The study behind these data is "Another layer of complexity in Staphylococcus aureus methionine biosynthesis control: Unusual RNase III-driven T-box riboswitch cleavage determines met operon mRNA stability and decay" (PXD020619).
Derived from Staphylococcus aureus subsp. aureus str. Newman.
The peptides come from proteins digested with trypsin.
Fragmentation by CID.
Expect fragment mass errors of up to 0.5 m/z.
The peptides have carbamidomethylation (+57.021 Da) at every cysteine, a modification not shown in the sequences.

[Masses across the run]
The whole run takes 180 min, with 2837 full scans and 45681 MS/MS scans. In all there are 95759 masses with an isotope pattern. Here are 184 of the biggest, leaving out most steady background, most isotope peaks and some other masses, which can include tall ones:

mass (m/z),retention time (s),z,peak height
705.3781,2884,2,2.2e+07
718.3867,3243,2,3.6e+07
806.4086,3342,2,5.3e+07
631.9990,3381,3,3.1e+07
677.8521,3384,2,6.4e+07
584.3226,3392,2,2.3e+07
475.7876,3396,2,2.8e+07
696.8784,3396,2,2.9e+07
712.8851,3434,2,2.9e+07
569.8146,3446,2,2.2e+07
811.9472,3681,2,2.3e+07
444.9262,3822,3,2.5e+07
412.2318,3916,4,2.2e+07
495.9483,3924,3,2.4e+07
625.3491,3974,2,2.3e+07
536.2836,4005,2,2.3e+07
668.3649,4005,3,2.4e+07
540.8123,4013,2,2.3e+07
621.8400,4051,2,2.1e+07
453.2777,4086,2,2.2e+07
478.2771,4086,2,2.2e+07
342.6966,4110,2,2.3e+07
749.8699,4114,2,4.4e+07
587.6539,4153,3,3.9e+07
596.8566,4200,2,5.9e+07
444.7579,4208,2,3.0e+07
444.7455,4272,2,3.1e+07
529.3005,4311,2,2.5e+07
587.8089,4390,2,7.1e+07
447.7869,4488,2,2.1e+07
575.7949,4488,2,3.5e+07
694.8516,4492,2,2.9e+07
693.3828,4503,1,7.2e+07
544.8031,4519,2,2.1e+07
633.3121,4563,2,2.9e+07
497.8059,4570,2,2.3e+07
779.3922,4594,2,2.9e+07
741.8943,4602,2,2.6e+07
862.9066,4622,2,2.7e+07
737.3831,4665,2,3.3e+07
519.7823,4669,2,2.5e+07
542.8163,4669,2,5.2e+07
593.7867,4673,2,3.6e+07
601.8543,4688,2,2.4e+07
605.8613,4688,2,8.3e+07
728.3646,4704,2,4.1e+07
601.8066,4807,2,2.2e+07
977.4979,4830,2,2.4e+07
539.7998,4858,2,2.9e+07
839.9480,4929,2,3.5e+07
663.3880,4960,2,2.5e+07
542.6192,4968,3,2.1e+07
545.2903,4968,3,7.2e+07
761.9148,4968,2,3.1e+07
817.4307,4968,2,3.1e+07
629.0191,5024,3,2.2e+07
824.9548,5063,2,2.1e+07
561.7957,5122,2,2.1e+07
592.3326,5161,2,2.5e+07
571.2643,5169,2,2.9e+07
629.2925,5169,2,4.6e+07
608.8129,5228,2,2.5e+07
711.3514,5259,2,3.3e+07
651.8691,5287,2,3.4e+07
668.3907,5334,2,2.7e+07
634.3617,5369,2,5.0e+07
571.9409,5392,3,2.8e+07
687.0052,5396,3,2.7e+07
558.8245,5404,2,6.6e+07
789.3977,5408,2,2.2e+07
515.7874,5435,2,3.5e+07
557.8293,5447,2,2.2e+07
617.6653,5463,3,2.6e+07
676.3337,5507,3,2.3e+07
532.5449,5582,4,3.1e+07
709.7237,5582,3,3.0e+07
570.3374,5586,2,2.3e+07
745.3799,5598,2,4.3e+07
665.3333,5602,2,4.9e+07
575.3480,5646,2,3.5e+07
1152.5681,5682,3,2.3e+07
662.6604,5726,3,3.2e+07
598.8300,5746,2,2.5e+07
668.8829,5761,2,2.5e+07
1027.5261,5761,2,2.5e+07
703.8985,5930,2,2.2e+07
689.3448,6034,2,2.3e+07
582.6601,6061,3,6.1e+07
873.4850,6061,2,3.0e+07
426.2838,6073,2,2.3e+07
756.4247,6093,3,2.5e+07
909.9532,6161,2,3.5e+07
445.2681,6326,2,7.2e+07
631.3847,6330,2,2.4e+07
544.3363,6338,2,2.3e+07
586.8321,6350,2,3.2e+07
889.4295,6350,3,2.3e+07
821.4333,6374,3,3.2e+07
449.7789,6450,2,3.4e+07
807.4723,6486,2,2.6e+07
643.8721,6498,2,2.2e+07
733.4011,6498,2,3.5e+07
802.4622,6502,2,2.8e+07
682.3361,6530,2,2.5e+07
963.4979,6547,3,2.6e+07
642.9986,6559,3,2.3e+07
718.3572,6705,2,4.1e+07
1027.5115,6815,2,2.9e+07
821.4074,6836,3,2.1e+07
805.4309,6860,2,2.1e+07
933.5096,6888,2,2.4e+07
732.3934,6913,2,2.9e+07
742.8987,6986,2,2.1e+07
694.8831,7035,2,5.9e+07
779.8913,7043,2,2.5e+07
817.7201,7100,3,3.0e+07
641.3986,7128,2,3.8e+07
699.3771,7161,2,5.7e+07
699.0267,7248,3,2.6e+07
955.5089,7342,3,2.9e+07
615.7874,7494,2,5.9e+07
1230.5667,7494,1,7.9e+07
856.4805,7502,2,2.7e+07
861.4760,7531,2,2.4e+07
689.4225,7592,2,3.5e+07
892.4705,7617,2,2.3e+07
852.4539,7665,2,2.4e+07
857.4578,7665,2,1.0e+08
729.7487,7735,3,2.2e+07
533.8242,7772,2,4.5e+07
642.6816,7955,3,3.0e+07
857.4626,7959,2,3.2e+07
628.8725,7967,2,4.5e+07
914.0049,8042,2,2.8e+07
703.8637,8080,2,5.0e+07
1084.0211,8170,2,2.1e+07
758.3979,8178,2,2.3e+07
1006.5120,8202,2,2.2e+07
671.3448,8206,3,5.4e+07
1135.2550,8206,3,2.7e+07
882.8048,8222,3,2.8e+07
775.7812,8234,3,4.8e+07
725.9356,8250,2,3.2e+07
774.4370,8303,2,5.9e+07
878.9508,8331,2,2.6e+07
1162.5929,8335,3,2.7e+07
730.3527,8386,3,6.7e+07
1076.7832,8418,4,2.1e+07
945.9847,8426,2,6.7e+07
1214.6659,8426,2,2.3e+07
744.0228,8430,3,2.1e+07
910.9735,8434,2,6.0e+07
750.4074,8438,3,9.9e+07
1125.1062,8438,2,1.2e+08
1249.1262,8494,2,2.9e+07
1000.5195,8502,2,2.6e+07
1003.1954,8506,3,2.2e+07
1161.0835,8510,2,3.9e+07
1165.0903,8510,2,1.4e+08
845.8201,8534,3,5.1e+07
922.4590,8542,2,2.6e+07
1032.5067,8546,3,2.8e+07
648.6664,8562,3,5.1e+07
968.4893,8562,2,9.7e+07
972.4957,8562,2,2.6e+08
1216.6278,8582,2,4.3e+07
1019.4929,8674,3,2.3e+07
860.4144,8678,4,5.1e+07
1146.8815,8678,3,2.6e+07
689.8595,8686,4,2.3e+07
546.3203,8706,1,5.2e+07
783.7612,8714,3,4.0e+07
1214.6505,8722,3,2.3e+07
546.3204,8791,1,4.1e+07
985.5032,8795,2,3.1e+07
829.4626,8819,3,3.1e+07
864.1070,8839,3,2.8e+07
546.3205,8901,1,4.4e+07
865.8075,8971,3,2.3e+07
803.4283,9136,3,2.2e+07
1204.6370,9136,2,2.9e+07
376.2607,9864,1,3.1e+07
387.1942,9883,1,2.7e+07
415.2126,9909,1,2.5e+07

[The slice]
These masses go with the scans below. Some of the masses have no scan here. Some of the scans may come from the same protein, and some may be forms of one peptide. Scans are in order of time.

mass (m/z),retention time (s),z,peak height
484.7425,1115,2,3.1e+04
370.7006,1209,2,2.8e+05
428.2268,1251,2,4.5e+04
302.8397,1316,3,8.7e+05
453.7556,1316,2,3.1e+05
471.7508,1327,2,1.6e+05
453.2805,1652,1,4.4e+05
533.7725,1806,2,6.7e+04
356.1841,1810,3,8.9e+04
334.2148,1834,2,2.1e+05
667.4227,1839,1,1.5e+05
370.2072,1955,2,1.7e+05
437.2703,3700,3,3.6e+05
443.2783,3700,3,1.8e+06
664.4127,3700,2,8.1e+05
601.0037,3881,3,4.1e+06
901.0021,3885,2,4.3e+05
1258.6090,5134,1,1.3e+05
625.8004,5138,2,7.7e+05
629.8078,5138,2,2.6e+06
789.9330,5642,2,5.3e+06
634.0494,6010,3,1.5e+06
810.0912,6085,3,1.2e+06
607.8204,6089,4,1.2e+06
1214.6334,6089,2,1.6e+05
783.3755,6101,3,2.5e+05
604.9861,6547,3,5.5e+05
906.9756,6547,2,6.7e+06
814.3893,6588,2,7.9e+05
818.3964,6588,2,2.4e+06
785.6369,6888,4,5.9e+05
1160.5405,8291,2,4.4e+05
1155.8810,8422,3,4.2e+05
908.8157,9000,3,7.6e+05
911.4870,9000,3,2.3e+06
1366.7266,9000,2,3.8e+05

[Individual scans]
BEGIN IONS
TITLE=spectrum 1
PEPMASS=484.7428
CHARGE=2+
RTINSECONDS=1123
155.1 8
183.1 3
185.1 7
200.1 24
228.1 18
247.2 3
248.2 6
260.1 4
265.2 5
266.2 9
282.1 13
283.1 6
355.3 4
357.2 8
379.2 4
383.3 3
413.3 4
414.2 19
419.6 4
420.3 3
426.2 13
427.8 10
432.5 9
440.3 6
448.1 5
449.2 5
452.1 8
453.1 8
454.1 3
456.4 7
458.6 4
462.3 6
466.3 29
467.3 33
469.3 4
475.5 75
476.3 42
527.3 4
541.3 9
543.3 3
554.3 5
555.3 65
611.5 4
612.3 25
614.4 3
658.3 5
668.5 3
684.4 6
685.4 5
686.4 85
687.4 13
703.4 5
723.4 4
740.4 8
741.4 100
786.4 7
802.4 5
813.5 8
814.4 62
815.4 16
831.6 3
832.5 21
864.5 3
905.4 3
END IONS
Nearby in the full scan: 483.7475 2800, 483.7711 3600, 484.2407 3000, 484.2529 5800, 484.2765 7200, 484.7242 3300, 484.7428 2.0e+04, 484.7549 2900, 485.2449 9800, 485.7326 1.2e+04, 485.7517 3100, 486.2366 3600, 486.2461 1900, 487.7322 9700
Peak annotations:
| m/z | ion |
|---|---|
| 155.1 | y1+ |
| 265.2 | y2-H2O+ |
| 266.2 | y2-NH3+ |
| 355.3 | b3+ |
| 414.2 | y3+ |
| 426.2 | b4+ |
| 475.5 | precursor-H2O++ |
| 527.3 | a5+ |
| 543.3 | y4+ |
| 555.3 | b5+ |
| 614.4 | y5+ |
| 658.3 | a6+ |
| 686.4 | b6+ |
| 687.4 | b6+ isotope |
| 786.4 | a7+ |
| 802.4 | y7+ |
| 814.4 | b7+ |
| 815.4 | b7+ isotope |
Interpretation: R(+10)GMAEMQK(+8)
How sure: 0.99
From: Pyridoxal 5'-phosphate synthase subunit PdxS (pdxS, A6QEH1)

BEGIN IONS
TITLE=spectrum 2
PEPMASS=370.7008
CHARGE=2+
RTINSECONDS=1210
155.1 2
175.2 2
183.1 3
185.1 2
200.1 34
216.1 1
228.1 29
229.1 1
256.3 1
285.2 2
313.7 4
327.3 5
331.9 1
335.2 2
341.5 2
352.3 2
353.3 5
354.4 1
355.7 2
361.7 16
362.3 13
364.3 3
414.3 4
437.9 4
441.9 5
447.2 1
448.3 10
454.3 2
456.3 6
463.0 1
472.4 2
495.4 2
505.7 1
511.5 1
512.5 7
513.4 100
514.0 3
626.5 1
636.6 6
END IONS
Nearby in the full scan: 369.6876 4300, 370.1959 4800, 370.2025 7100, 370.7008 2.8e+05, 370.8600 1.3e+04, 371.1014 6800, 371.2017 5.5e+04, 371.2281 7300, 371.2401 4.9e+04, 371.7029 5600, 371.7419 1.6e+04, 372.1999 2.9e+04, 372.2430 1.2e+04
Peak annotations:
| m/z | ion |
|---|---|
| 200.1 | a2+ |
| 228.1 | b2+ |
| 313.7 | y6++ |
| 327.3 | y3+ |
| 361.7 | precursor-H2O++ |
| 414.3 | b4+ |
| 456.3 | y4+ |
| 513.4 | y5+ |
Interpretation: NLGEAAR(+10)
How sure: 0.99
From: Pyridoxal 5'-phosphate synthase subunit PdxS (pdxS, A6QEH1)

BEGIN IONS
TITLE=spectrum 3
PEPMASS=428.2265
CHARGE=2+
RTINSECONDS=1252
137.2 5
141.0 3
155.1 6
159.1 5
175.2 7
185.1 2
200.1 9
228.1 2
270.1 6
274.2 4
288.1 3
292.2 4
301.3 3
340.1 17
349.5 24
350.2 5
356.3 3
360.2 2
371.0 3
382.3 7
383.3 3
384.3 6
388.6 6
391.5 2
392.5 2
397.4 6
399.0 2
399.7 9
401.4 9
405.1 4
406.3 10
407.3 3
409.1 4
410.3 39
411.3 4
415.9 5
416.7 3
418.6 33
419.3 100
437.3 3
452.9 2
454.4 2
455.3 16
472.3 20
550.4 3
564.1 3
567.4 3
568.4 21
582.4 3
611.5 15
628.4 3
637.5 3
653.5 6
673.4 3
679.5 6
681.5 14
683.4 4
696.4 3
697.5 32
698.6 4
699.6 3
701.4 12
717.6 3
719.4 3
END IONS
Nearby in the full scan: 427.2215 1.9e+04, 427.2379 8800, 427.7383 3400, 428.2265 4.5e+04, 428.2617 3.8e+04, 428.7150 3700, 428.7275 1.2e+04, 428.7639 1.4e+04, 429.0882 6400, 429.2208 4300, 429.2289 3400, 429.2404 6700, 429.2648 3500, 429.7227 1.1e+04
Peak annotations:
| m/z | ion |
|---|---|
| 137.2 | y1-H2O+ |
| 159.1 | b2+ |
| 270.1 | b3-H2O+ |
| 288.1 | b3+ |
| 292.2 | y2+ |
| 349.5 | y5++ |
| 399.7 | y6++ |
| 419.3 | precursor-H2O++ |
| 437.3 | y3-H2O+ |
| 455.3 | y3+ |
| 568.4 | y4+ |
| 679.5 | y5-H2O+ |
| 683.4 | b6-H2O+ |
| 697.5 | y5+ |
| 698.6 | y5+ isotope |
| 701.4 | b6+ |
Interpretation: GTELYHK(+8)
How sure: 0.99
From: D-3-phosphoglycerate dehydrogenase (serA, A0A0H3KDB7)

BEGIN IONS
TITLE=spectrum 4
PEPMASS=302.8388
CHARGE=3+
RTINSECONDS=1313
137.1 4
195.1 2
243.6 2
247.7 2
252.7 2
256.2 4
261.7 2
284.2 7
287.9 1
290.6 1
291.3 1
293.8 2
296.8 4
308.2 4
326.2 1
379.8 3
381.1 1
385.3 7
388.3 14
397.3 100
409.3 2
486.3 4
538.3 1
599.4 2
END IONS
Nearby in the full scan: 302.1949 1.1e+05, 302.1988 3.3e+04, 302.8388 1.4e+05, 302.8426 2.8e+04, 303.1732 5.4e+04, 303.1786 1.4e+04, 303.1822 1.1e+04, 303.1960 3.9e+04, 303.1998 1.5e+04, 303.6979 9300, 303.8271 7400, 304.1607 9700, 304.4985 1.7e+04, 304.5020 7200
Peak annotations:
| m/z | ion |
|---|---|
| 252.7 | b5-H2O++ |
| 256.2 | y2+ |
| 308.2 | b3+ |
| 385.3 | y3+ |
| 388.3 | y7-H2O++ |
| 397.3 | y7++ |
| 486.3 | y4+ |
| 599.4 | y5+ |
Interpretation: IGHITEAR(+10)
How sure: 0.99
From: Pyridoxal 5'-phosphate synthase subunit PdxS (pdxS, A6QEH1)

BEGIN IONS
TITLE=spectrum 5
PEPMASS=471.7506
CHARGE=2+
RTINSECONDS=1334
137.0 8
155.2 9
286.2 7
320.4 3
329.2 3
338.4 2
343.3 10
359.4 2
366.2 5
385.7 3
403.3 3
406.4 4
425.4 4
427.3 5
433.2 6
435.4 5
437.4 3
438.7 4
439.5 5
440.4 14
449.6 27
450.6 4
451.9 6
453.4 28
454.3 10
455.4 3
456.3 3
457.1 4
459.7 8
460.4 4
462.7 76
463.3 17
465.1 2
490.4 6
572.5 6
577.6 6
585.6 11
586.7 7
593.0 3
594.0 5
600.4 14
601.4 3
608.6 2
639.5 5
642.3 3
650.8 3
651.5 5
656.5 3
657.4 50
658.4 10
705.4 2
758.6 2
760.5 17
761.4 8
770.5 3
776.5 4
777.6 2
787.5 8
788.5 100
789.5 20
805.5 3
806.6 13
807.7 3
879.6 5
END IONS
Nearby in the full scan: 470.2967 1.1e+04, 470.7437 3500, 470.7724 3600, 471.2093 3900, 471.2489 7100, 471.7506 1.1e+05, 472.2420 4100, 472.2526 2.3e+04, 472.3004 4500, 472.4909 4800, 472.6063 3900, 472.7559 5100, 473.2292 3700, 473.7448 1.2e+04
Peak annotations:
| m/z | ion |
|---|---|
| 155.2 | y1+ |
| 286.2 | y2+ |
| 338.4 | a3+ |
| 343.3 | y3+ |
| 366.2 | b3+ |
| 453.4 | b4+ |
| 454.3 | b4+ isotope |
| 462.7 | precursor-H2O++ |
| 490.4 | y4+ |
| 600.4 | b5+ |
| 601.4 | b5+ isotope |
| 657.4 | b6+ |
| 658.4 | b6+ isotope |
| 705.4 | y6+ |
| 760.5 | a7+ |
| 776.5 | y7+ |
| 777.6 | y7+ isotope |
| 788.5 | b7+ |
| 789.5 | b7+ isotope |
Interpretation: R(+10)AQSFGMK(+8)
How sure: 0.99
From: D-3-phosphoglycerate dehydrogenase (serA, A0A0H3KDB7)

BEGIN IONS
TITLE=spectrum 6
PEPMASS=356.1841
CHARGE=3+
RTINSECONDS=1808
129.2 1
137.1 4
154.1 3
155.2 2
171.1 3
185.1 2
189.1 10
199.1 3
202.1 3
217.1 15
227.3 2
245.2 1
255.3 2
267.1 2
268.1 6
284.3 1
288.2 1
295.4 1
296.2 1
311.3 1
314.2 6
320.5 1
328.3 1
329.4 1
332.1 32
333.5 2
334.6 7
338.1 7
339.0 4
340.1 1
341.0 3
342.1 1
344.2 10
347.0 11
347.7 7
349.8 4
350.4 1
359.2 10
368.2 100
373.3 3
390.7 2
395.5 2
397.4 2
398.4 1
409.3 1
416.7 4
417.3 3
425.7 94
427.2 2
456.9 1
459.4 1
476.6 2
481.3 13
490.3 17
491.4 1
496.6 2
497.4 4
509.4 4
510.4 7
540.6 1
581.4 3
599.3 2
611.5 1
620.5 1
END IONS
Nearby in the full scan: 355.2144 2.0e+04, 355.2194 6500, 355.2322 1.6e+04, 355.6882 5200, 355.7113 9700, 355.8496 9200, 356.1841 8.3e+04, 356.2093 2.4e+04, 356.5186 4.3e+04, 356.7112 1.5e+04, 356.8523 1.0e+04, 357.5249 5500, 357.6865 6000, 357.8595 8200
Peak annotations:
| m/z | ion |
|---|---|
| 189.1 | a2+ |
| 199.1 | b2-H2O+ |
| 217.1 | b2+ |
| 314.2 | b3-H2O+ |
| 332.1 | b3+ |
| 359.2 | y6-H2O++ |
| 368.2 | y6++ |
| 373.3 | y3+ |
| 425.7 | y7++ |
| 481.3 | y8-H2O++ |
| 490.3 | y8++ |
| 509.4 | y4+ |
Interpretation: SEDPEK(+8)FAK(+8)
How sure: 0.99
From: Pyridoxal 5'-phosphate synthase subunit PdxS (pdxS, A6QEH1)

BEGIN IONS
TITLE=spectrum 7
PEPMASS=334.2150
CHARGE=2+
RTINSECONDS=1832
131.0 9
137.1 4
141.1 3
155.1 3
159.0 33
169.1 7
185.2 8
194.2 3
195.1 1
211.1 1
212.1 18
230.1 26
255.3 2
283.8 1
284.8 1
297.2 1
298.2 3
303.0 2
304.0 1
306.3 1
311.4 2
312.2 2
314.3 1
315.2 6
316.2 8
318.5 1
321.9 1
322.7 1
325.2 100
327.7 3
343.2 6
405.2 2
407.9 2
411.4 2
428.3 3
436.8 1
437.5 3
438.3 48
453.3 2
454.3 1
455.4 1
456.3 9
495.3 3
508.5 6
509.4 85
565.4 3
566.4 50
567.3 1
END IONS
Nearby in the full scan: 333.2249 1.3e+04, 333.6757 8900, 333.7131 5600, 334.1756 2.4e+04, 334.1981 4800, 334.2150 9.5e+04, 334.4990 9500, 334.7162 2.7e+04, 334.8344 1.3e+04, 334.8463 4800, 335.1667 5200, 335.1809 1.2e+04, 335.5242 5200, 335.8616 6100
Peak annotations:
| m/z | ion |
|---|---|
| 131.0 | a2+ |
| 137.1 | y1-H2O+ |
| 141.1 | b2-H2O+ |
| 155.1 | y1+ |
| 159.0 | b2+ |
| 194.2 | y2-H2O+ |
| 212.1 | y2+ or b3-H2O+ |
| 230.1 | b3+ |
| 315.2 | a4+ |
| 343.2 | b4+ |
| 428.3 | a5+ |
| 438.3 | y4+ |
| 456.3 | b5+ |
| 495.3 | b6-H2O+ |
| 509.4 | y5+ |
| 566.4 | y6+ |
| 567.3 | y6+ isotope |
Interpretation: TGALLGK(+8)
How sure: 0.99
From: D-3-phosphoglycerate dehydrogenase (serA, A0A0H3KDB7)

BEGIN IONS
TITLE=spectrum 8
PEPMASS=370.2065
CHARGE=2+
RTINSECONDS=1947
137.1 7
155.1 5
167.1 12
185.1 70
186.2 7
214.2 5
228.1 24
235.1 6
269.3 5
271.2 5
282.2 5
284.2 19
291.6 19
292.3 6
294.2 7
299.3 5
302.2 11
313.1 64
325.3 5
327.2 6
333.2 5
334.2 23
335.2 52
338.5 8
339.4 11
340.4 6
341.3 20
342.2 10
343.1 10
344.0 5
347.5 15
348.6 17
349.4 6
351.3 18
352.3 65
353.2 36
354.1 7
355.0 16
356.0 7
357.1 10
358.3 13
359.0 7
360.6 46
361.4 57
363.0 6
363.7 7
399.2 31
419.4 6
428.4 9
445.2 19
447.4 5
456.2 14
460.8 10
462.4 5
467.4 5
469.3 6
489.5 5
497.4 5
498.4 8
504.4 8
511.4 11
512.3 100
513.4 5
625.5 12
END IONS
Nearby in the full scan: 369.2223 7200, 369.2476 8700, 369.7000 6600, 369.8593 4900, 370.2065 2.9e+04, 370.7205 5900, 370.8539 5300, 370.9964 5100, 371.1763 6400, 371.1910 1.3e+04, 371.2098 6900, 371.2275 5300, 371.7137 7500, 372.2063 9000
Peak annotations:
| m/z | ion |
|---|---|
| 155.1 | y1+ |
| 228.1 | b3+ |
| 284.2 | y2+ |
| 313.1 | y5++ |
| 341.3 | b4+ |
| 361.4 | precursor-H2O++ |
| 399.2 | y3+ |
| 456.2 | b5+ |
| 512.3 | y4+ |
| 513.4 | y4+ isotope |
| 625.5 | y5+ |
Interpretation: GGIIDEK(+8)
How sure: 0.98
From: D-3-phosphoglycerate dehydrogenase (serA, A0A0H3KDB7)

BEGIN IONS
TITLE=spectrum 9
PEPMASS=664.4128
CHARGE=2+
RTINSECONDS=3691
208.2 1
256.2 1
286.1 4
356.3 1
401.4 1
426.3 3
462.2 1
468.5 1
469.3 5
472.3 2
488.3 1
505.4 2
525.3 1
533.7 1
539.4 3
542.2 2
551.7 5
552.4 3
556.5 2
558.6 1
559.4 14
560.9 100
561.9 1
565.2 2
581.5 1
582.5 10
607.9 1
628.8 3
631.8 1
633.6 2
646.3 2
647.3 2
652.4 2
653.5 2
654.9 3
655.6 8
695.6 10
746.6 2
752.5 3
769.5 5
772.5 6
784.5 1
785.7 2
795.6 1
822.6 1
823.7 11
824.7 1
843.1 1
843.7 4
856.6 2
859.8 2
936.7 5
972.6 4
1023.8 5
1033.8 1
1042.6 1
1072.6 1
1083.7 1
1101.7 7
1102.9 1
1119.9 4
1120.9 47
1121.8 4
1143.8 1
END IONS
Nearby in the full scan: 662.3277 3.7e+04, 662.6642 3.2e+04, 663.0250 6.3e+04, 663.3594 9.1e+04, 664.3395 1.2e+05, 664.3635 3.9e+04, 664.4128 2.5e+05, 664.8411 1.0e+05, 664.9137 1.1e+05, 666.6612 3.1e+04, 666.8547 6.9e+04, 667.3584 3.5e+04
Peak annotations:
| m/z | ion |
|---|---|
| 469.3 | y4+ |
| 560.9 | y10++ |
| 582.5 | y5+ |
| 633.6 | b6+ |
| 655.6 | precursor-H2O++ |
| 695.6 | y6+ |
| 746.6 | b7+ |
| 823.7 | y7+ |
| 824.7 | y7+ isotope |
| 936.7 | y8+ |
| 1023.8 | y9+ |
| 1120.9 | y10+ |
| 1121.8 | y10+ isotope |
Interpretation: AK(+8)PSLQIINVAR(+10)
How sure: 0.99
From: D-3-phosphoglycerate dehydrogenase (serA, A0A0H3KDB7)

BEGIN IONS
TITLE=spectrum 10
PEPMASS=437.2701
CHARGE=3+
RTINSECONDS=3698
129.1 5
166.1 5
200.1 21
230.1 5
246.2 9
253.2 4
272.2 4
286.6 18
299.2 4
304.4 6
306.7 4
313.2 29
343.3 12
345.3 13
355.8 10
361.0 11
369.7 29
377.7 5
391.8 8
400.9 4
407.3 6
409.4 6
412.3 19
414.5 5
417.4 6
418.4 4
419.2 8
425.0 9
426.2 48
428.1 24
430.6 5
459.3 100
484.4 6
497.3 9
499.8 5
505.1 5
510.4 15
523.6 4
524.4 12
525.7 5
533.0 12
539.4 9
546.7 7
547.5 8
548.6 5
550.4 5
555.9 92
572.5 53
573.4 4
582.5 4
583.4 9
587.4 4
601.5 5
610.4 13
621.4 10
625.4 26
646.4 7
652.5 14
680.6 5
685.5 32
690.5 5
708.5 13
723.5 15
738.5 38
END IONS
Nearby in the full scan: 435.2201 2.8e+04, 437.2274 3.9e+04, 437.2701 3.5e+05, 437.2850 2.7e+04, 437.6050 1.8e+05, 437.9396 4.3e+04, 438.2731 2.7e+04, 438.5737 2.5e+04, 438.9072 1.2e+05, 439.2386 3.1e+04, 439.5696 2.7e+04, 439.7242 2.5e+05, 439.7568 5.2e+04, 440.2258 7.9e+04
Peak annotations:
| m/z | ion |
|---|---|
| 200.1 | b2+ |
| 246.2 | y2+ |
| 313.2 | b6++ |
| 343.3 | y6++ |
| 345.3 | y3+ |
| 361.0 | b7-H2O++ |
| 369.7 | b7++ |
| 407.3 | y7++ |
| 426.2 | b8++ |
| 459.3 | y4+ |
| 497.3 | b5+ |
| 533.0 | b10++ |
| 555.9 | y10++ |
| 572.5 | y5+ |
| 573.4 | y5+ isotope |
| 625.4 | b6+ |
| 685.5 | y6+ |
| 738.5 | b7+ |
Interpretation: AKPSLQIINVAR
How sure: 0.99
From: D-3-phosphoglycerate dehydrogenase (serA, A0A0H3KDB7)

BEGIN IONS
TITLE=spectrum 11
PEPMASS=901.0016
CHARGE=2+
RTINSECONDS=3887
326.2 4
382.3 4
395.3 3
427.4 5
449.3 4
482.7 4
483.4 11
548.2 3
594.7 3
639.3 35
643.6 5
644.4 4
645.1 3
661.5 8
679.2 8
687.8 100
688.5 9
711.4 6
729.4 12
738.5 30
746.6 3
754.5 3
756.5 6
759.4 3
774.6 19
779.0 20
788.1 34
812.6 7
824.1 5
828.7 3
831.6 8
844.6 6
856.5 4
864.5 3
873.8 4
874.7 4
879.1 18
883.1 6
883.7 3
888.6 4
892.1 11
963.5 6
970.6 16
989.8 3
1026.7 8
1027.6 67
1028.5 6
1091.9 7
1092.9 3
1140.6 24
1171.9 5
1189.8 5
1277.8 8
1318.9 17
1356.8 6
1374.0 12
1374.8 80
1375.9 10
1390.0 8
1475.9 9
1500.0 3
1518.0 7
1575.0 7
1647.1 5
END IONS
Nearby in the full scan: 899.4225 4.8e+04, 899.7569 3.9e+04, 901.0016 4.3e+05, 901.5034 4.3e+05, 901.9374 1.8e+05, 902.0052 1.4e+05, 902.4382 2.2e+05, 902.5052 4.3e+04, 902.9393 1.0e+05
Peak annotations:
| m/z | ion |
|---|---|
| 326.2 | b3+ |
| 395.3 | y3-NH3+ |
| 427.4 | b4+ |
| 483.4 | y4+ |
| 639.3 | y12++ |
| 643.6 | b6-H2O+ |
| 661.5 | b6+ |
| 687.8 | y13++ |
| 711.4 | y6+ |
| 729.4 | y14-H2O++ |
| 738.5 | y14++ |
| 746.6 | a7+ |
| 756.5 | b7-H2O+ |
| 774.6 | b7+ |
| 779.0 | y15-H2O++ |
| 788.1 | y15++ |
| 812.6 | y7+ |
| 831.6 | b8+ |
| 844.6 | y16++ |
| 892.1 | precursor-H2O++ |
| 970.6 | y9+ |
| 989.8 | b10+ |
| 1027.6 | y10+ |
| 1028.5 | y10+ isotope |
| 1140.6 | y11+ |
| 1171.9 | b12-H2O+ |
| 1189.8 | b12+ |
| 1277.8 | y12+ |
| 1318.9 | b13+ |
| 1356.8 | y13-H2O+ |
| 1374.8 | y13+ |
| 1375.9 | y13+ isotope |
| 1390.0 | b14+ |
| 1475.9 | y14+ |
| 1500.0 | b15-H2O+ |
| 1518.0 | b15+ |
| 1575.0 | y15+ |
| 1647.1 | b16+ |
Interpretation: IIVTPHLGASTVEAQEK(+8)
How sure: 0.99
From: D-3-phosphoglycerate dehydrogenase (serA, A0A0H3KDB7)

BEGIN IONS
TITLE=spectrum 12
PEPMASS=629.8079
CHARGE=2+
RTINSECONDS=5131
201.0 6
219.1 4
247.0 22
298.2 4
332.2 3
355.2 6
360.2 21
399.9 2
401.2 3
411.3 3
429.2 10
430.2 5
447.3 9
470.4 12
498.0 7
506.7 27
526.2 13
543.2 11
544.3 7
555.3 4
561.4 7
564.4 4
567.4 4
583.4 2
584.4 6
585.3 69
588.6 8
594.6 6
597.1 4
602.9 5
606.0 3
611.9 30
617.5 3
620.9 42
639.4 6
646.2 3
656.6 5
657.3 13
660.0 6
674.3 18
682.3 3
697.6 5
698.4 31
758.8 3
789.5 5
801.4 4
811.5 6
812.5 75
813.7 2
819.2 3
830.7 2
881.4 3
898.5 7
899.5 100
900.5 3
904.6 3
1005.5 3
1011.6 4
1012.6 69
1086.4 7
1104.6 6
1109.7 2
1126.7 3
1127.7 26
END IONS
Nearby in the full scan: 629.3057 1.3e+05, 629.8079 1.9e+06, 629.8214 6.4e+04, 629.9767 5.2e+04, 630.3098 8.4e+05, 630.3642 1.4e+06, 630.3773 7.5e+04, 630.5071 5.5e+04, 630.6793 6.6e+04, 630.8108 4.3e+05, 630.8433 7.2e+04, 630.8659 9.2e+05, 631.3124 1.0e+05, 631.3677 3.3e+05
Peak annotations:
| m/z | ion |
|---|---|
| 219.1 | a2+ |
| 247.0 | b2+ |
| 332.2 | a3+ |
| 355.2 | y3+ |
| 360.2 | b3+ |
| 429.2 | b4-H2O+ |
| 447.3 | b4+ |
| 470.4 | y4+ |
| 506.7 | y9++ |
| 543.2 | b5-H2O+ |
| 561.4 | b5+ |
| 564.4 | y10++ |
| 567.4 | y5-H2O+ |
| 585.3 | y5+ |
| 620.9 | precursor-H2O++ |
| 657.3 | b6-NH3+ |
| 674.3 | b6+ |
| 698.4 | y6+ |
| 789.5 | b7+ |
| 812.5 | y7+ |
| 813.7 | y7+ isotope |
| 881.4 | y8-H2O+ |
| 899.5 | y8+ |
| 900.5 | y8+ isotope |
| 904.6 | b8+ |
| 1005.5 | b9+ |
| 1012.6 | y9+ |
| 1104.6 | b10+ |
| 1109.7 | y10-H2O+ |
| 1127.7 | y10+ |
Interpretation: MDLSNIDDTVK(+8)
How sure: 0.99
From: D-3-phosphoglycerate dehydrogenase (serA, A0A0H3KDB7)

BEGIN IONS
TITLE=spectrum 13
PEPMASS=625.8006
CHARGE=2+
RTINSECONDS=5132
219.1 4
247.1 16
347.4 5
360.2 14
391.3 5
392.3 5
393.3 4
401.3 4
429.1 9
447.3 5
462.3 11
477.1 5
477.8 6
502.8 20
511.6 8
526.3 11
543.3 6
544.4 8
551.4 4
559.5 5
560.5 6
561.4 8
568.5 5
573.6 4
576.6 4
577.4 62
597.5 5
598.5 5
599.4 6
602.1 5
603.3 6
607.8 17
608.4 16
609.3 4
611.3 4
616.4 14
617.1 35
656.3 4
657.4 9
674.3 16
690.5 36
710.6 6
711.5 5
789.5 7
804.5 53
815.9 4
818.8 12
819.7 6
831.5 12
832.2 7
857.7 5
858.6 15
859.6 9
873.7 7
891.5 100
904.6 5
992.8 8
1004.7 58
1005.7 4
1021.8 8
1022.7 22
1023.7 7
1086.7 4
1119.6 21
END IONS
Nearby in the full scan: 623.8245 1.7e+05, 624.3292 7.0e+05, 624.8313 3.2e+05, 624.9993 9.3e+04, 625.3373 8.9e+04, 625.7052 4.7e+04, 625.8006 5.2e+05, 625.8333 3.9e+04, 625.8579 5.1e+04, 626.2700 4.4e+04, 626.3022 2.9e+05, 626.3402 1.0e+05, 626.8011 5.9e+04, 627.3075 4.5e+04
Compared with scan 12, this peptide measures about 8.01 Da lighter. The peaks in common include that scan's b2+, b3+, b4+, b5+, b6+, b7+ and b8+. Shifted by that mass: scan 12's y3+ to 347.4, y4+ to 462.3, y5+ to 577.4, y6+ to 690.5, y7+ to 804.5.
Peak annotations:
| m/z | ion |
|---|---|
| 219.1 | a2+ |
| 247.1 | b2+ |
| 347.4 | y3+ |
| 360.2 | b3+ |
| 447.3 | b4+ |
| 462.3 | y4+ |
| 502.8 | y9++ |
| 543.3 | b5-H2O+ |
| 544.4 | b5-NH3+ |
| 561.4 | b5+ |
| 577.4 | y5+ |
| 617.1 | precursor-H2O++ |
| 657.4 | b6-NH3+ |
| 674.3 | b6+ |
| 690.5 | y6+ |
| 789.5 | b7+ |
| 804.5 | y7+ |
| 891.5 | y8+ |
| 904.6 | b8+ |
| 1004.7 | y9+ |
| 1005.7 | y9+ isotope |
| 1086.7 | b10-H2O+ |
| 1119.6 | y10+ |
Interpretation: MDLSNIDDTVK
How sure: 0.99
From: D-3-phosphoglycerate dehydrogenase (serA, A0A0H3KDB7)

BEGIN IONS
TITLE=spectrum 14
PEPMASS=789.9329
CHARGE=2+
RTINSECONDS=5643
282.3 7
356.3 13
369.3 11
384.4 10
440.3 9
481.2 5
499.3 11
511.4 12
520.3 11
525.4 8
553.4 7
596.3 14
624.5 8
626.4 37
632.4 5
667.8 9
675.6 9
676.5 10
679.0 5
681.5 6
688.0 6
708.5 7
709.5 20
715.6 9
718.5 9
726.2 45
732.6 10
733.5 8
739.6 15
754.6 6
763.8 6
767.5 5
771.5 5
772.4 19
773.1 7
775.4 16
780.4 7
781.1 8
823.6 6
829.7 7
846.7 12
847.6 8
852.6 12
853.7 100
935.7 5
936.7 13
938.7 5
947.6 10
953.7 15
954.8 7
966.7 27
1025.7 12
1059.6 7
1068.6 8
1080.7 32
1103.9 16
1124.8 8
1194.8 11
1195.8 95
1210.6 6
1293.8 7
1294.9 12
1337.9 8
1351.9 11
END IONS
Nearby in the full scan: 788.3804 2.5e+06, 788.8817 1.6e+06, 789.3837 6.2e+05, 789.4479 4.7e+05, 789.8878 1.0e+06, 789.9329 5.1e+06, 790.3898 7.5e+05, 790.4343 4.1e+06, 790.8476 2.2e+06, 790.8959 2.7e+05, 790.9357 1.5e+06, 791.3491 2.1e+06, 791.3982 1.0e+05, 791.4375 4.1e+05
Peak annotations:
| m/z | ion |
|---|---|
| 356.3 | a5+ |
| 369.3 | y3+ |
| 384.4 | b5+ |
| 440.3 | y4+ |
| 481.2 | b6-H2O+ |
| 499.3 | b6+ |
| 511.4 | y5+ |
| 596.3 | b7-NH3+ |
| 626.4 | y6+ |
| 676.5 | y13++ |
| 708.5 | b8-H2O+ |
| 709.5 | b8-NH3+ |
| 726.2 | y14++ |
| 739.6 | y7+ |
| 754.6 | y15++ |
| 781.1 | precursor-H2O++ |
| 823.6 | b9-NH3+ |
| 853.7 | y8+ |
| 935.7 | b10-H2O+ |
| 936.7 | b10-NH3+ |
| 953.7 | b10+ |
| 954.8 | b10+ isotope |
| 966.7 | y9+ |
| 1068.6 | b11+ |
| 1080.7 | y10+ |
| 1195.8 | y11+ |
| 1210.6 | b13+ |
| 1293.8 | b14-H2O+ |
| 1294.9 | y12+ |
| 1351.9 | y13+ |
Interpretation: AGVGVDNINIDAATLK(+8)
How sure: 0.99
From: D-3-phosphoglycerate dehydrogenase (serA, A0A0H3KDB7)

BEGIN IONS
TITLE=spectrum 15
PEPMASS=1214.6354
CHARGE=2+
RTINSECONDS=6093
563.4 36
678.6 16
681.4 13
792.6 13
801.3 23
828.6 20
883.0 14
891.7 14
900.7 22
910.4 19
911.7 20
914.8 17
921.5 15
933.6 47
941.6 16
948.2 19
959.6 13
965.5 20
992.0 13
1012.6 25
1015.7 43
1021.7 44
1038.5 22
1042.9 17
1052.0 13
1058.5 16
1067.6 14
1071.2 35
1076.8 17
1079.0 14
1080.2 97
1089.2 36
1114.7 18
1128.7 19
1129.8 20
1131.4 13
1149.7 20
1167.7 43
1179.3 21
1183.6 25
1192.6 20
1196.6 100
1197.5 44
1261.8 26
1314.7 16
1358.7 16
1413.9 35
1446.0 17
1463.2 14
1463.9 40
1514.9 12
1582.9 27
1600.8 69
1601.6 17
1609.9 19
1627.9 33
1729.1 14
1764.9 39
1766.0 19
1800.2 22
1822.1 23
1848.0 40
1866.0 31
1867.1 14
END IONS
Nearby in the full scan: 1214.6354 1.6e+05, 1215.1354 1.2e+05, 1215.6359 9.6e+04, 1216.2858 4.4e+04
Peak annotations:
| m/z | ion |
|---|---|
| 563.4 | y5+ |
| 801.3 | y14++ |
| 828.6 | b8+ |
| 883.0 | b16++ |
| 891.7 | y16-H2O++ |
| 900.7 | y16++ |
| 914.8 | y8+ |
| 933.6 | b17++ |
| 948.2 | y17-H2O++ |
| 965.5 | b9+ |
| 1015.7 | y9+ |
| 1021.7 | y18++ |
| 1089.2 | b20++ |
| 1114.7 | y10+ |
| 1149.7 | b11-H2O+ |
| 1167.7 | b11+ |
| 1179.3 | y21++ |
| 1261.8 | y11+ |
| 1314.7 | b12+ |
| 1413.9 | b13+ |
| 1463.9 | y13+ |
| 1514.9 | b14+ |
| 1582.9 | y14-H2O+ |
| 1600.8 | y14+ |
| 1601.6 | y14+ isotope |
| 1609.9 | b15-H2O+ |
| 1627.9 | b15+ |
| 1729.1 | y15+ |
| 1764.9 | b16+ |
| 1766.0 | b16+ isotope |
| 1848.0 | b17-H2O+ |
| 1866.0 | b17+ |
| 1867.1 | b17+ isotope |
Interpretation: ATVDEIAQHSDFVTLHTPLTPK(+8)
How sure: 0.99
From: D-3-phosphoglycerate dehydrogenase (serA, A0A0H3KDB7)

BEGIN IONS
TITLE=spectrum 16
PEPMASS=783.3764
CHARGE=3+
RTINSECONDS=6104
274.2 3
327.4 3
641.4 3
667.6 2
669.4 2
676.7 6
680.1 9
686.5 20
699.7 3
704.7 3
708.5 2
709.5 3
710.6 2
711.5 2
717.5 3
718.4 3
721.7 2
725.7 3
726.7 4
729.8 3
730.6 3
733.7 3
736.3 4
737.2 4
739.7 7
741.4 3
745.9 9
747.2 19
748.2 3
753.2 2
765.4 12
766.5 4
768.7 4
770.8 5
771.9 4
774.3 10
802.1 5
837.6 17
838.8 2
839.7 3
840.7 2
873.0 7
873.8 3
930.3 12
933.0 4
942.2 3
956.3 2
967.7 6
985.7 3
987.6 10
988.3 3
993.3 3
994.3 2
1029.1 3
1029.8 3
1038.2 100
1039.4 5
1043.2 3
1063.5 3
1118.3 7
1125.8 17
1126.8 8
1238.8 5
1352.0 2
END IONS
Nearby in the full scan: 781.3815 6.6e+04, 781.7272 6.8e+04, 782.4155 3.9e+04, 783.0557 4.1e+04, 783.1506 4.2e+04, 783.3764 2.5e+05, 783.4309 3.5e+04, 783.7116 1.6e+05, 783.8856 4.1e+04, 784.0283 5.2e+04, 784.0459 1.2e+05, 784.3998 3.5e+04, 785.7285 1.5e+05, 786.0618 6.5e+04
Peak annotations:
| m/z | ion |
|---|---|
| 274.2 | b2+ |
| 680.1 | y12++ |
| 686.5 | y19-H2O+++ |
| 745.9 | y20+++ |
| 774.3 | y6+ |
| 802.1 | y14++ |
| 837.6 | y15++ |
| 873.0 | y16++ |
| 930.3 | y17++ |
| 987.6 | y18++ |
| 1038.2 | y19++ |
| 1118.3 | y20++ |
Interpretation: LCTDNAAMIGVAGHYLYQQGR(+10)
How sure: 0.99
From: tRNA N6-adenosine threonylcarbamoyltransferase (tsaD, A6QIP6)

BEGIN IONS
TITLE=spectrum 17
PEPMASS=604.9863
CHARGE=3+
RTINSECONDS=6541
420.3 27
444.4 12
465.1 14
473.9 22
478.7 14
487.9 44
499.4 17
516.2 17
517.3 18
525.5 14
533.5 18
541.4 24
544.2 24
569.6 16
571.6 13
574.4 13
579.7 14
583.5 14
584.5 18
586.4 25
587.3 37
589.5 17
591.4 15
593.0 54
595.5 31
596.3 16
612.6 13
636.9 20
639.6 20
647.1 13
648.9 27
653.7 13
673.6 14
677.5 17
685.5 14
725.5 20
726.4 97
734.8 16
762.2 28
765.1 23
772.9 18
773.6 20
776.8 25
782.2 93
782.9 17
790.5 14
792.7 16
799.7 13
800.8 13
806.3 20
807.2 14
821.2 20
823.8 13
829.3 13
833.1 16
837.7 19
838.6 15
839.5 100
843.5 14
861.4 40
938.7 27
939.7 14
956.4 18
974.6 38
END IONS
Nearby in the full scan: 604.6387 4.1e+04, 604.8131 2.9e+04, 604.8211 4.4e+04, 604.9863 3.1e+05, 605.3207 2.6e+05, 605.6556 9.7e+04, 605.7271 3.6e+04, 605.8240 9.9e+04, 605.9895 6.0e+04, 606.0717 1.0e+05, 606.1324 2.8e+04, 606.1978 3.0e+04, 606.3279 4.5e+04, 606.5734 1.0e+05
Peak annotations:
| m/z | ion |
|---|---|
| 420.3 | y8++ |
| 487.9 | b9++ |
| 517.3 | b5+ |
| 541.4 | y5+ |
| 636.9 | b12++ |
| 648.9 | y12++ |
| 726.4 | y7+ |
| 773.6 | b15++ |
| 799.7 | y15++ |
| 839.5 | y8+ |
| 861.4 | b8+ |
| 974.6 | b9+ |
Interpretation: SQTTVTENIINAADSLK(+8)
How sure: 0.99
From: D-3-phosphoglycerate dehydrogenase (serA, A0A0H3KDB7)

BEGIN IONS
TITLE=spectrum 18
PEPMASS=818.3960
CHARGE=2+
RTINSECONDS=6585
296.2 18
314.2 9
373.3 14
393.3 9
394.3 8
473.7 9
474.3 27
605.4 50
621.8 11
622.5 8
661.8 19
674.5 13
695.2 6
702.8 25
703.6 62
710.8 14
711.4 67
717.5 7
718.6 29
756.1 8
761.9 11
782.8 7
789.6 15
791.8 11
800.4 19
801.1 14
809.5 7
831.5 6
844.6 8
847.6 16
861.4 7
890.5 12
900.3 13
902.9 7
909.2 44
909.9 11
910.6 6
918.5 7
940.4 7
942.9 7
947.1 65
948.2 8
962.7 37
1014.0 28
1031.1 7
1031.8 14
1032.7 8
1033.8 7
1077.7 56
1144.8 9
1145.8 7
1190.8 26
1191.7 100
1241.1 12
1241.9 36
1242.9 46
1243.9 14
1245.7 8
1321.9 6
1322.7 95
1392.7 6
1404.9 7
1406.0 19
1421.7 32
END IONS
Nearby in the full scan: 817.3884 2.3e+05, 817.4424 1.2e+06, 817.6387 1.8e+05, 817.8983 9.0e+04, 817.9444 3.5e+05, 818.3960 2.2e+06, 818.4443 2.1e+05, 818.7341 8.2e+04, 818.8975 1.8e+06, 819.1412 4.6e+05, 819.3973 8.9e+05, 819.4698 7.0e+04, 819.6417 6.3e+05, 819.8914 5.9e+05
Peak annotations:
| m/z | ion |
|---|---|
| 296.2 | b3-H2O+ |
| 314.2 | b3+ |
| 373.3 | y3+ |
| 474.3 | y4+ |
| 605.4 | y5+ |
| 661.8 | y11++ |
| 674.5 | b6+ |
| 711.4 | y12++ |
| 718.6 | y6+ |
| 761.9 | y13++ |
| 789.6 | b7+ |
| 809.5 | precursor-H2O++ |
| 847.6 | y7+ |
| 890.5 | a8+ |
| 918.5 | b8+ |
| 962.7 | y8+ |
| 1031.8 | b9+ |
| 1032.7 | b9+ isotope |
| 1077.7 | y9+ |
| 1144.8 | b10-H2O+ |
| 1145.8 | b10-H2O+ isotope |
| 1191.7 | y10+ |
| 1245.7 | b11-H2O+ |
| 1322.7 | y11+ |
| 1392.7 | b12-H2O+ |
| 1404.9 | y12-NH3+ |
| 1421.7 | y12+ |
Interpretation: LTVMNDDEIMTFAK(+8)
How sure: 0.99
From: Pyridoxal 5'-phosphate synthase subunit PdxS (pdxS, A6QEH1)

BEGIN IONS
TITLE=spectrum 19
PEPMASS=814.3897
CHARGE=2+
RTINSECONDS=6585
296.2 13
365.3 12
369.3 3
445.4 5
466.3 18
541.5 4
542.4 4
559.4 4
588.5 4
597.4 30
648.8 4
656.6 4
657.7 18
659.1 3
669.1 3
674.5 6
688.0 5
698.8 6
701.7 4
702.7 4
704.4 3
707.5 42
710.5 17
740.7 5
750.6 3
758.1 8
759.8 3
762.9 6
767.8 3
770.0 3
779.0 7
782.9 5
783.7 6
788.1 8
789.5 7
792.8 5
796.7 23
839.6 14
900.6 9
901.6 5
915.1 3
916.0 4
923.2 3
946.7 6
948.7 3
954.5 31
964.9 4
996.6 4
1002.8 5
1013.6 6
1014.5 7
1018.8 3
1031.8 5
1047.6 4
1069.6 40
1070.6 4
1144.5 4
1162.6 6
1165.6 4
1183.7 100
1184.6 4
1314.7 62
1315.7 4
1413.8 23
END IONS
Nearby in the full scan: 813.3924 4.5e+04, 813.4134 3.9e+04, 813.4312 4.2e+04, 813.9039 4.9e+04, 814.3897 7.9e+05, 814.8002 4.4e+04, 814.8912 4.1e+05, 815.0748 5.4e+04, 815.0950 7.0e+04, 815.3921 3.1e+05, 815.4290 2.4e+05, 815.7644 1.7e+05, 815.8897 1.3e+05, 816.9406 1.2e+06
Against scan 18, the neutral mass is about 8.01 Da lighter. Shared peaks include scan 18's b6+ and b7+. Shifted by that mass: that scan's y3+ to 365.3, y4+ to 466.3, y5+ to 597.4, y6+ to 710.5, y7+ to 839.6.
Peak annotations:
| m/z | ion |
|---|---|
| 296.2 | b3-H2O+ |
| 365.3 | y3+ |
| 445.4 | b4+ |
| 466.3 | y4+ |
| 541.5 | b5-H2O+ |
| 559.4 | b5+ |
| 597.4 | y5+ |
| 657.7 | y11++ |
| 674.5 | b6+ |
| 707.5 | y12++ |
| 710.5 | y6+ |
| 758.1 | y13++ |
| 789.5 | b7+ |
| 839.6 | y7+ |
| 900.6 | b8-H2O+ |
| 954.5 | y8+ |
| 1013.6 | b9-H2O+ |
| 1014.5 | b9-NH3+ |
| 1069.6 | y9+ |
| 1070.6 | y9+ isotope |
| 1144.5 | b10-H2O+ |
| 1162.6 | b10+ |
| 1165.6 | y10-H2O+ |
| 1183.7 | y10+ |
| 1184.6 | y10+ isotope |
| 1314.7 | y11+ |
| 1315.7 | y11+ isotope |
| 1413.8 | y12+ |
Interpretation: LTVMNDDEIMTFAK
How sure: 0.99
From: Pyridoxal 5'-phosphate synthase subunit PdxS (pdxS, A6QEH1)

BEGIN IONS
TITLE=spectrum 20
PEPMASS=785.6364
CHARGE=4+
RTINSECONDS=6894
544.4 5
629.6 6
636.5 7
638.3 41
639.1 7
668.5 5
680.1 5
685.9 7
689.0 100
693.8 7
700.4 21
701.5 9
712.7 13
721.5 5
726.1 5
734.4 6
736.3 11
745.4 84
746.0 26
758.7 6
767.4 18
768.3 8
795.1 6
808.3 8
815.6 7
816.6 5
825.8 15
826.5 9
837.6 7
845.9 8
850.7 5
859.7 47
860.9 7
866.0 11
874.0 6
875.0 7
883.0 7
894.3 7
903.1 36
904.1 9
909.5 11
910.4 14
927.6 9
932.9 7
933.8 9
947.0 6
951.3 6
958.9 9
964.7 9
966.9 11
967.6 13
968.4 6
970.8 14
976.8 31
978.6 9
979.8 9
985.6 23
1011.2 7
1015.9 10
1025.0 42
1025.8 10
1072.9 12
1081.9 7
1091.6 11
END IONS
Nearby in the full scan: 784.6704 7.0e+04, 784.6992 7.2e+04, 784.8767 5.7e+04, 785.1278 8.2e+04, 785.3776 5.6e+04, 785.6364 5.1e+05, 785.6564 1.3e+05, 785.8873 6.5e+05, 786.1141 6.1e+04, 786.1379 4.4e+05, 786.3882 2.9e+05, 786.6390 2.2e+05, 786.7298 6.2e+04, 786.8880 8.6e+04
Peak annotations:
| m/z | ion |
|---|---|
| 544.4 | b5+ |
| 638.3 | y10++ |
| 689.0 | y11++ |
| 700.4 | b7+ |
| 701.5 | b7+ isotope |
| 734.4 | y5+ |
| 745.4 | y12++ |
| 767.4 | b14-H2O++ |
| 795.1 | y13++ |
| 825.8 | b15++ |
| 859.7 | y14++ |
| 903.1 | y15++ |
| 967.6 | y16++ |
| 976.8 | y25+++ |
| 978.6 | b9+ |
| 1025.0 | y17++ |
| 1091.6 | b10+ |
Interpretation: VLEAMGVDYIDESEVLTPADEEYHLR(+10)K(+8)
How sure: 0.99
From: Pyridoxal 5'-phosphate synthase subunit PdxS (pdxS, A6QEH1)

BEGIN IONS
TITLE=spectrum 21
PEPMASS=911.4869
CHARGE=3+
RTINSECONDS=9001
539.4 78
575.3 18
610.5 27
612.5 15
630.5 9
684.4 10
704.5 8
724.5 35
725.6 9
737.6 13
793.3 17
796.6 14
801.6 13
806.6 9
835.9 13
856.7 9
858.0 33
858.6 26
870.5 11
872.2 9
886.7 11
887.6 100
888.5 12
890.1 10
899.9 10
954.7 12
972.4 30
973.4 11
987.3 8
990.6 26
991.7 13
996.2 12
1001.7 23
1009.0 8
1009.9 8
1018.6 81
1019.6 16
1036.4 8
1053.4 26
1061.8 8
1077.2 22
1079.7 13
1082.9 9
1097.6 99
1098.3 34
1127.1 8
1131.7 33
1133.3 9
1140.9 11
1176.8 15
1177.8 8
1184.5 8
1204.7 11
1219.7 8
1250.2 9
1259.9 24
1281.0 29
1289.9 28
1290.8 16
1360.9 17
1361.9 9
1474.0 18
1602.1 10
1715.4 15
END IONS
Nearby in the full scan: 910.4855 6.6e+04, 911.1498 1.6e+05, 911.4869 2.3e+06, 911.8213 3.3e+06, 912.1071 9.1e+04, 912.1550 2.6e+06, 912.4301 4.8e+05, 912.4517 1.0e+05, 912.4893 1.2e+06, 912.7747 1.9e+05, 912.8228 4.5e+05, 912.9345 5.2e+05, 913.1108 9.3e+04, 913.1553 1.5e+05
Peak annotations:
| m/z | ion |
|---|---|
| 539.4 | y5+ |
| 575.3 | b5+ |
| 610.5 | y6+ |
| 630.5 | y11++ |
| 724.5 | y7+ |
| 725.6 | y7+ isotope |
| 737.6 | b14++ |
| 801.6 | b15++ |
| 858.0 | b16++ |
| 870.5 | y8-NH3+ |
| 872.2 | y16++ |
| 887.6 | y8+ |
| 888.5 | y8+ isotope |
| 972.4 | y18++ |
| 990.6 | b9+ |
| 991.7 | b9+ isotope |
| 996.2 | b18-H2O++ |
| 1018.6 | y9+ |
| 1019.6 | y9+ isotope |
| 1036.4 | y19++ |
| 1053.4 | b19-H2O++ |
| 1079.7 | y20++ |
| 1097.6 | b20++ |
| 1131.7 | y10+ |
| 1176.8 | b11+ |
| 1177.8 | b11+ isotope |
| 1184.5 | y22-H2O++ |
| 1259.9 | y11+ |
| 1281.0 | b24-H2O++ |
| 1289.9 | b12+ or b24++ |
| 1360.9 | b13+ |
| 1361.9 | b13+ isotope |
| 1474.0 | b14+ |
| 1602.1 | b15+ |
Interpretation: SFINLSQTVGELAIQLMYNAPSSIK(+8)
How sure: 0.99
From: D-3-phosphoglycerate dehydrogenase (serA, A0A0H3KDB7)

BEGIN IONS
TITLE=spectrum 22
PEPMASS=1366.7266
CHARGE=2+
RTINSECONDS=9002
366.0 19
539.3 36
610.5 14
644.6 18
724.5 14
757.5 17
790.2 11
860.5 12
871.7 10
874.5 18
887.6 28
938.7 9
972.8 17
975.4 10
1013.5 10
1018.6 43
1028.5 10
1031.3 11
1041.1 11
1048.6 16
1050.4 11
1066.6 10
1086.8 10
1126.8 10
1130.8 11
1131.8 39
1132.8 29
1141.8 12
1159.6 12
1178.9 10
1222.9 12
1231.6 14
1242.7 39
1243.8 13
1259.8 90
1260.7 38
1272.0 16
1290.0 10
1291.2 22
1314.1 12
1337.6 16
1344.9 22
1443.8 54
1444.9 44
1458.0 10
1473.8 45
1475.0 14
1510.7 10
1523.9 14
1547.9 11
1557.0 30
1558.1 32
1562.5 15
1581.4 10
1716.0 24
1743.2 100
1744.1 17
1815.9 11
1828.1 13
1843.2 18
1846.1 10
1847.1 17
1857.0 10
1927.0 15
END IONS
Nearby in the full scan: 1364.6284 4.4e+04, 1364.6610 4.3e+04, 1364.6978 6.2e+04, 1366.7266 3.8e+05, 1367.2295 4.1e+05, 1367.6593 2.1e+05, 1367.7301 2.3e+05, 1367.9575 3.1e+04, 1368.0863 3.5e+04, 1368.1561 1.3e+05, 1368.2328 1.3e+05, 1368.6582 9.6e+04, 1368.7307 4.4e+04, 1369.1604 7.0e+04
The same neutral mass as scan 21, at another charge and at about the same time. The peaks in common include scan 21's b14+, y5+, y6+, y7+, y8+, y9+, y10+ and y11+.
Peak annotations:
| m/z | ion |
|---|---|
| 539.3 | y5+ |
| 610.5 | y6+ |
| 724.5 | y7+ |
| 874.5 | b8-NH3+ |
| 887.6 | y8+ |
| 1018.6 | y9+ |
| 1131.8 | y10+ |
| 1132.8 | y10+ isotope |
| 1159.6 | b11-NH3+ |
| 1259.8 | y11+ |
| 1260.7 | y11+ isotope |
| 1443.8 | y13+ |
| 1444.9 | y13+ isotope |
| 1473.8 | b14+ |
| 1475.0 | b14+ isotope |
| 1557.0 | y14+ |
| 1558.1 | y14+ isotope |
| 1743.2 | y16+ |
| 1744.1 | y16+ isotope |
| 1828.1 | b17-H2O+ |
| 1846.1 | b17+ |
Interpretation: SFINLSQTVGELAIQLMYNAPSSIK(+8)
How sure: 0.90
From: D-3-phosphoglycerate dehydrogenase (serA, A0A0H3KDB7)

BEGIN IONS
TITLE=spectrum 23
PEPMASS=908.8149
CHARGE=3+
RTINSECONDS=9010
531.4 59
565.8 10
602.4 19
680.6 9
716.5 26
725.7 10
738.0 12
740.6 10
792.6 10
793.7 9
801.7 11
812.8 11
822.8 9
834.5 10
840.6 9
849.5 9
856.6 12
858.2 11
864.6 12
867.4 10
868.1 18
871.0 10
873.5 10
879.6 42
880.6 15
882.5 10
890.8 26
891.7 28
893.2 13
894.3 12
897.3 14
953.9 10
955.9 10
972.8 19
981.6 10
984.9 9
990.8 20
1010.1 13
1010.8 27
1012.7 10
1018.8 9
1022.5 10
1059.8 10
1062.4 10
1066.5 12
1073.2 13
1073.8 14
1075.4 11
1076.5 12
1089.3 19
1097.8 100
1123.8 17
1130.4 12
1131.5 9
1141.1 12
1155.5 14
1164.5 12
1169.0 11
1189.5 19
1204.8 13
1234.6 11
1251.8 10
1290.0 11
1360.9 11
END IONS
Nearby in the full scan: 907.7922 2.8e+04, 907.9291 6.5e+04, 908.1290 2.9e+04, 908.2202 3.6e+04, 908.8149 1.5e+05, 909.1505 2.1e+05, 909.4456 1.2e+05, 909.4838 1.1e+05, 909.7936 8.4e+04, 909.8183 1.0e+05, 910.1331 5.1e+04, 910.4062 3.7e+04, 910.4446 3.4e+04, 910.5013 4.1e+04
Against scan 22, this peptide measures about 8.02 Da lighter. Shifted by that mass: that scan's y5+ to 531.4, y6+ to 602.4, y7+ to 716.5, y8+ to 879.6, y9+ to 1010.8.
Peak annotations:
| m/z | ion |
|---|---|
| 531.4 | y5+ |
| 602.4 | y6+ |
| 716.5 | y7+ |
| 801.7 | b15++ |
| 858.2 | b16++ |
| 868.1 | y16++ |
| 873.5 | b8-H2O+ |
| 879.6 | y8+ |
| 880.6 | y8+ isotope |
| 891.7 | b8+ |
| 990.8 | b9+ |
| 1010.8 | y9+ |
| 1062.4 | b19++ |
| 1097.8 | b20++ |
| 1123.8 | y10+ |
| 1189.5 | y22++ |
| 1251.8 | y11+ |
| 1290.0 | b24++ or b12+ |
| 1360.9 | b13+ |
Interpretation: SFINLSQTVGELAIQLMYNAPSSIK
How sure: 0.99
From: D-3-phosphoglycerate dehydrogenase (serA, A0A0H3KDB7)

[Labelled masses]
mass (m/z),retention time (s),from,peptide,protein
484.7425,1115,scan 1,R(+10)GMAEMQK(+8),pdxS
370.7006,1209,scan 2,NLGEAAR(+10),pdxS
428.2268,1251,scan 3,GTELYHK(+8),serA
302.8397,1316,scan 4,IGHITEAR(+10),pdxS
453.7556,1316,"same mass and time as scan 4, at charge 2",IGHITEAR(+10),pdxS
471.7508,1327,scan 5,R(+10)AQSFGMK(+8),serA
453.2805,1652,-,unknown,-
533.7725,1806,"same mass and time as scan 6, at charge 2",SEDPEK(+8)FAK(+8),pdxS
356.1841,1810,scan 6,SEDPEK(+8)FAK(+8),pdxS
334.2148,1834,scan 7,TGALLGK(+8),serA
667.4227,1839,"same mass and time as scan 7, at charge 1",TGALLGK(+8),serA
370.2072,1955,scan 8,GGIIDEK(+8),serA
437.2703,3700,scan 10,AKPSLQIINVAR,serA
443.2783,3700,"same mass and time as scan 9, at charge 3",AK(+8)PSLQIINVAR(+10),serA
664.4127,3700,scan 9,AK(+8)PSLQIINVAR(+10),serA
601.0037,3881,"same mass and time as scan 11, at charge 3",IIVTPHLGASTVEAQEK(+8),serA
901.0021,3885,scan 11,IIVTPHLGASTVEAQEK(+8),serA
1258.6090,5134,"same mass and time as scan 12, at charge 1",MDLSNIDDTVK(+8),serA
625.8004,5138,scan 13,MDLSNIDDTVK,serA
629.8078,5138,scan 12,MDLSNIDDTVK(+8),serA
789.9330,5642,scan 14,AGVGVDNINIDAATLK(+8),serA
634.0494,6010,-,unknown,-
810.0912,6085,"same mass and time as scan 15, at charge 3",ATVDEIAQHSDFVTLHTPLTPK(+8),serA
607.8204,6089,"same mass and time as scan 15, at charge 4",ATVDEIAQHSDFVTLHTPLTPK(+8),serA
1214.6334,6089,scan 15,ATVDEIAQHSDFVTLHTPLTPK(+8),serA
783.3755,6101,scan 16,LCTDNAAMIGVAGHYLYQQGR(+10),tsaD
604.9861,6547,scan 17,SQTTVTENIINAADSLK(+8),serA
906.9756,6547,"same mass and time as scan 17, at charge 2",SQTTVTENIINAADSLK(+8),serA
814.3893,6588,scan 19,LTVMNDDEIMTFAK,pdxS
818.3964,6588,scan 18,LTVMNDDEIMTFAK(+8),pdxS
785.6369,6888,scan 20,VLEAMGVDYIDESEVLTPADEEYHLR(+10)K(+8),pdxS
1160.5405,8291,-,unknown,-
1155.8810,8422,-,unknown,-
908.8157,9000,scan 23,SFINLSQTVGELAIQLMYNAPSSIK,serA
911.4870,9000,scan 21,SFINLSQTVGELAIQLMYNAPSSIK(+8),serA
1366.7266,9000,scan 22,SFINLSQTVGELAIQLMYNAPSSIK(+8),serA

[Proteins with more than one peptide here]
- Scans 1, 2, 4, 6, 18, 19 and 20: 6 peptides of Pyridoxal 5'-phosphate synthase subunit PdxS (pdxS, A6QEH1). These scans cover residues 12-19, 85-119, 132-138, 175-188 and 242-250 of its 295 residues.
- Scans 3, 5, 7, 8, 9, 10, 11, 12, 13, 14, 15, 17, 21, 22 and 23: 11 peptides of D-3-phosphoglycerate dehydrogenase (serA, A0A0H3KDB7). These scans cover residues 53-69, 74-89, 138-144, 161-168, 189-210, 223-241, 276-292, 319-354 and 473-479 of its 534 residues.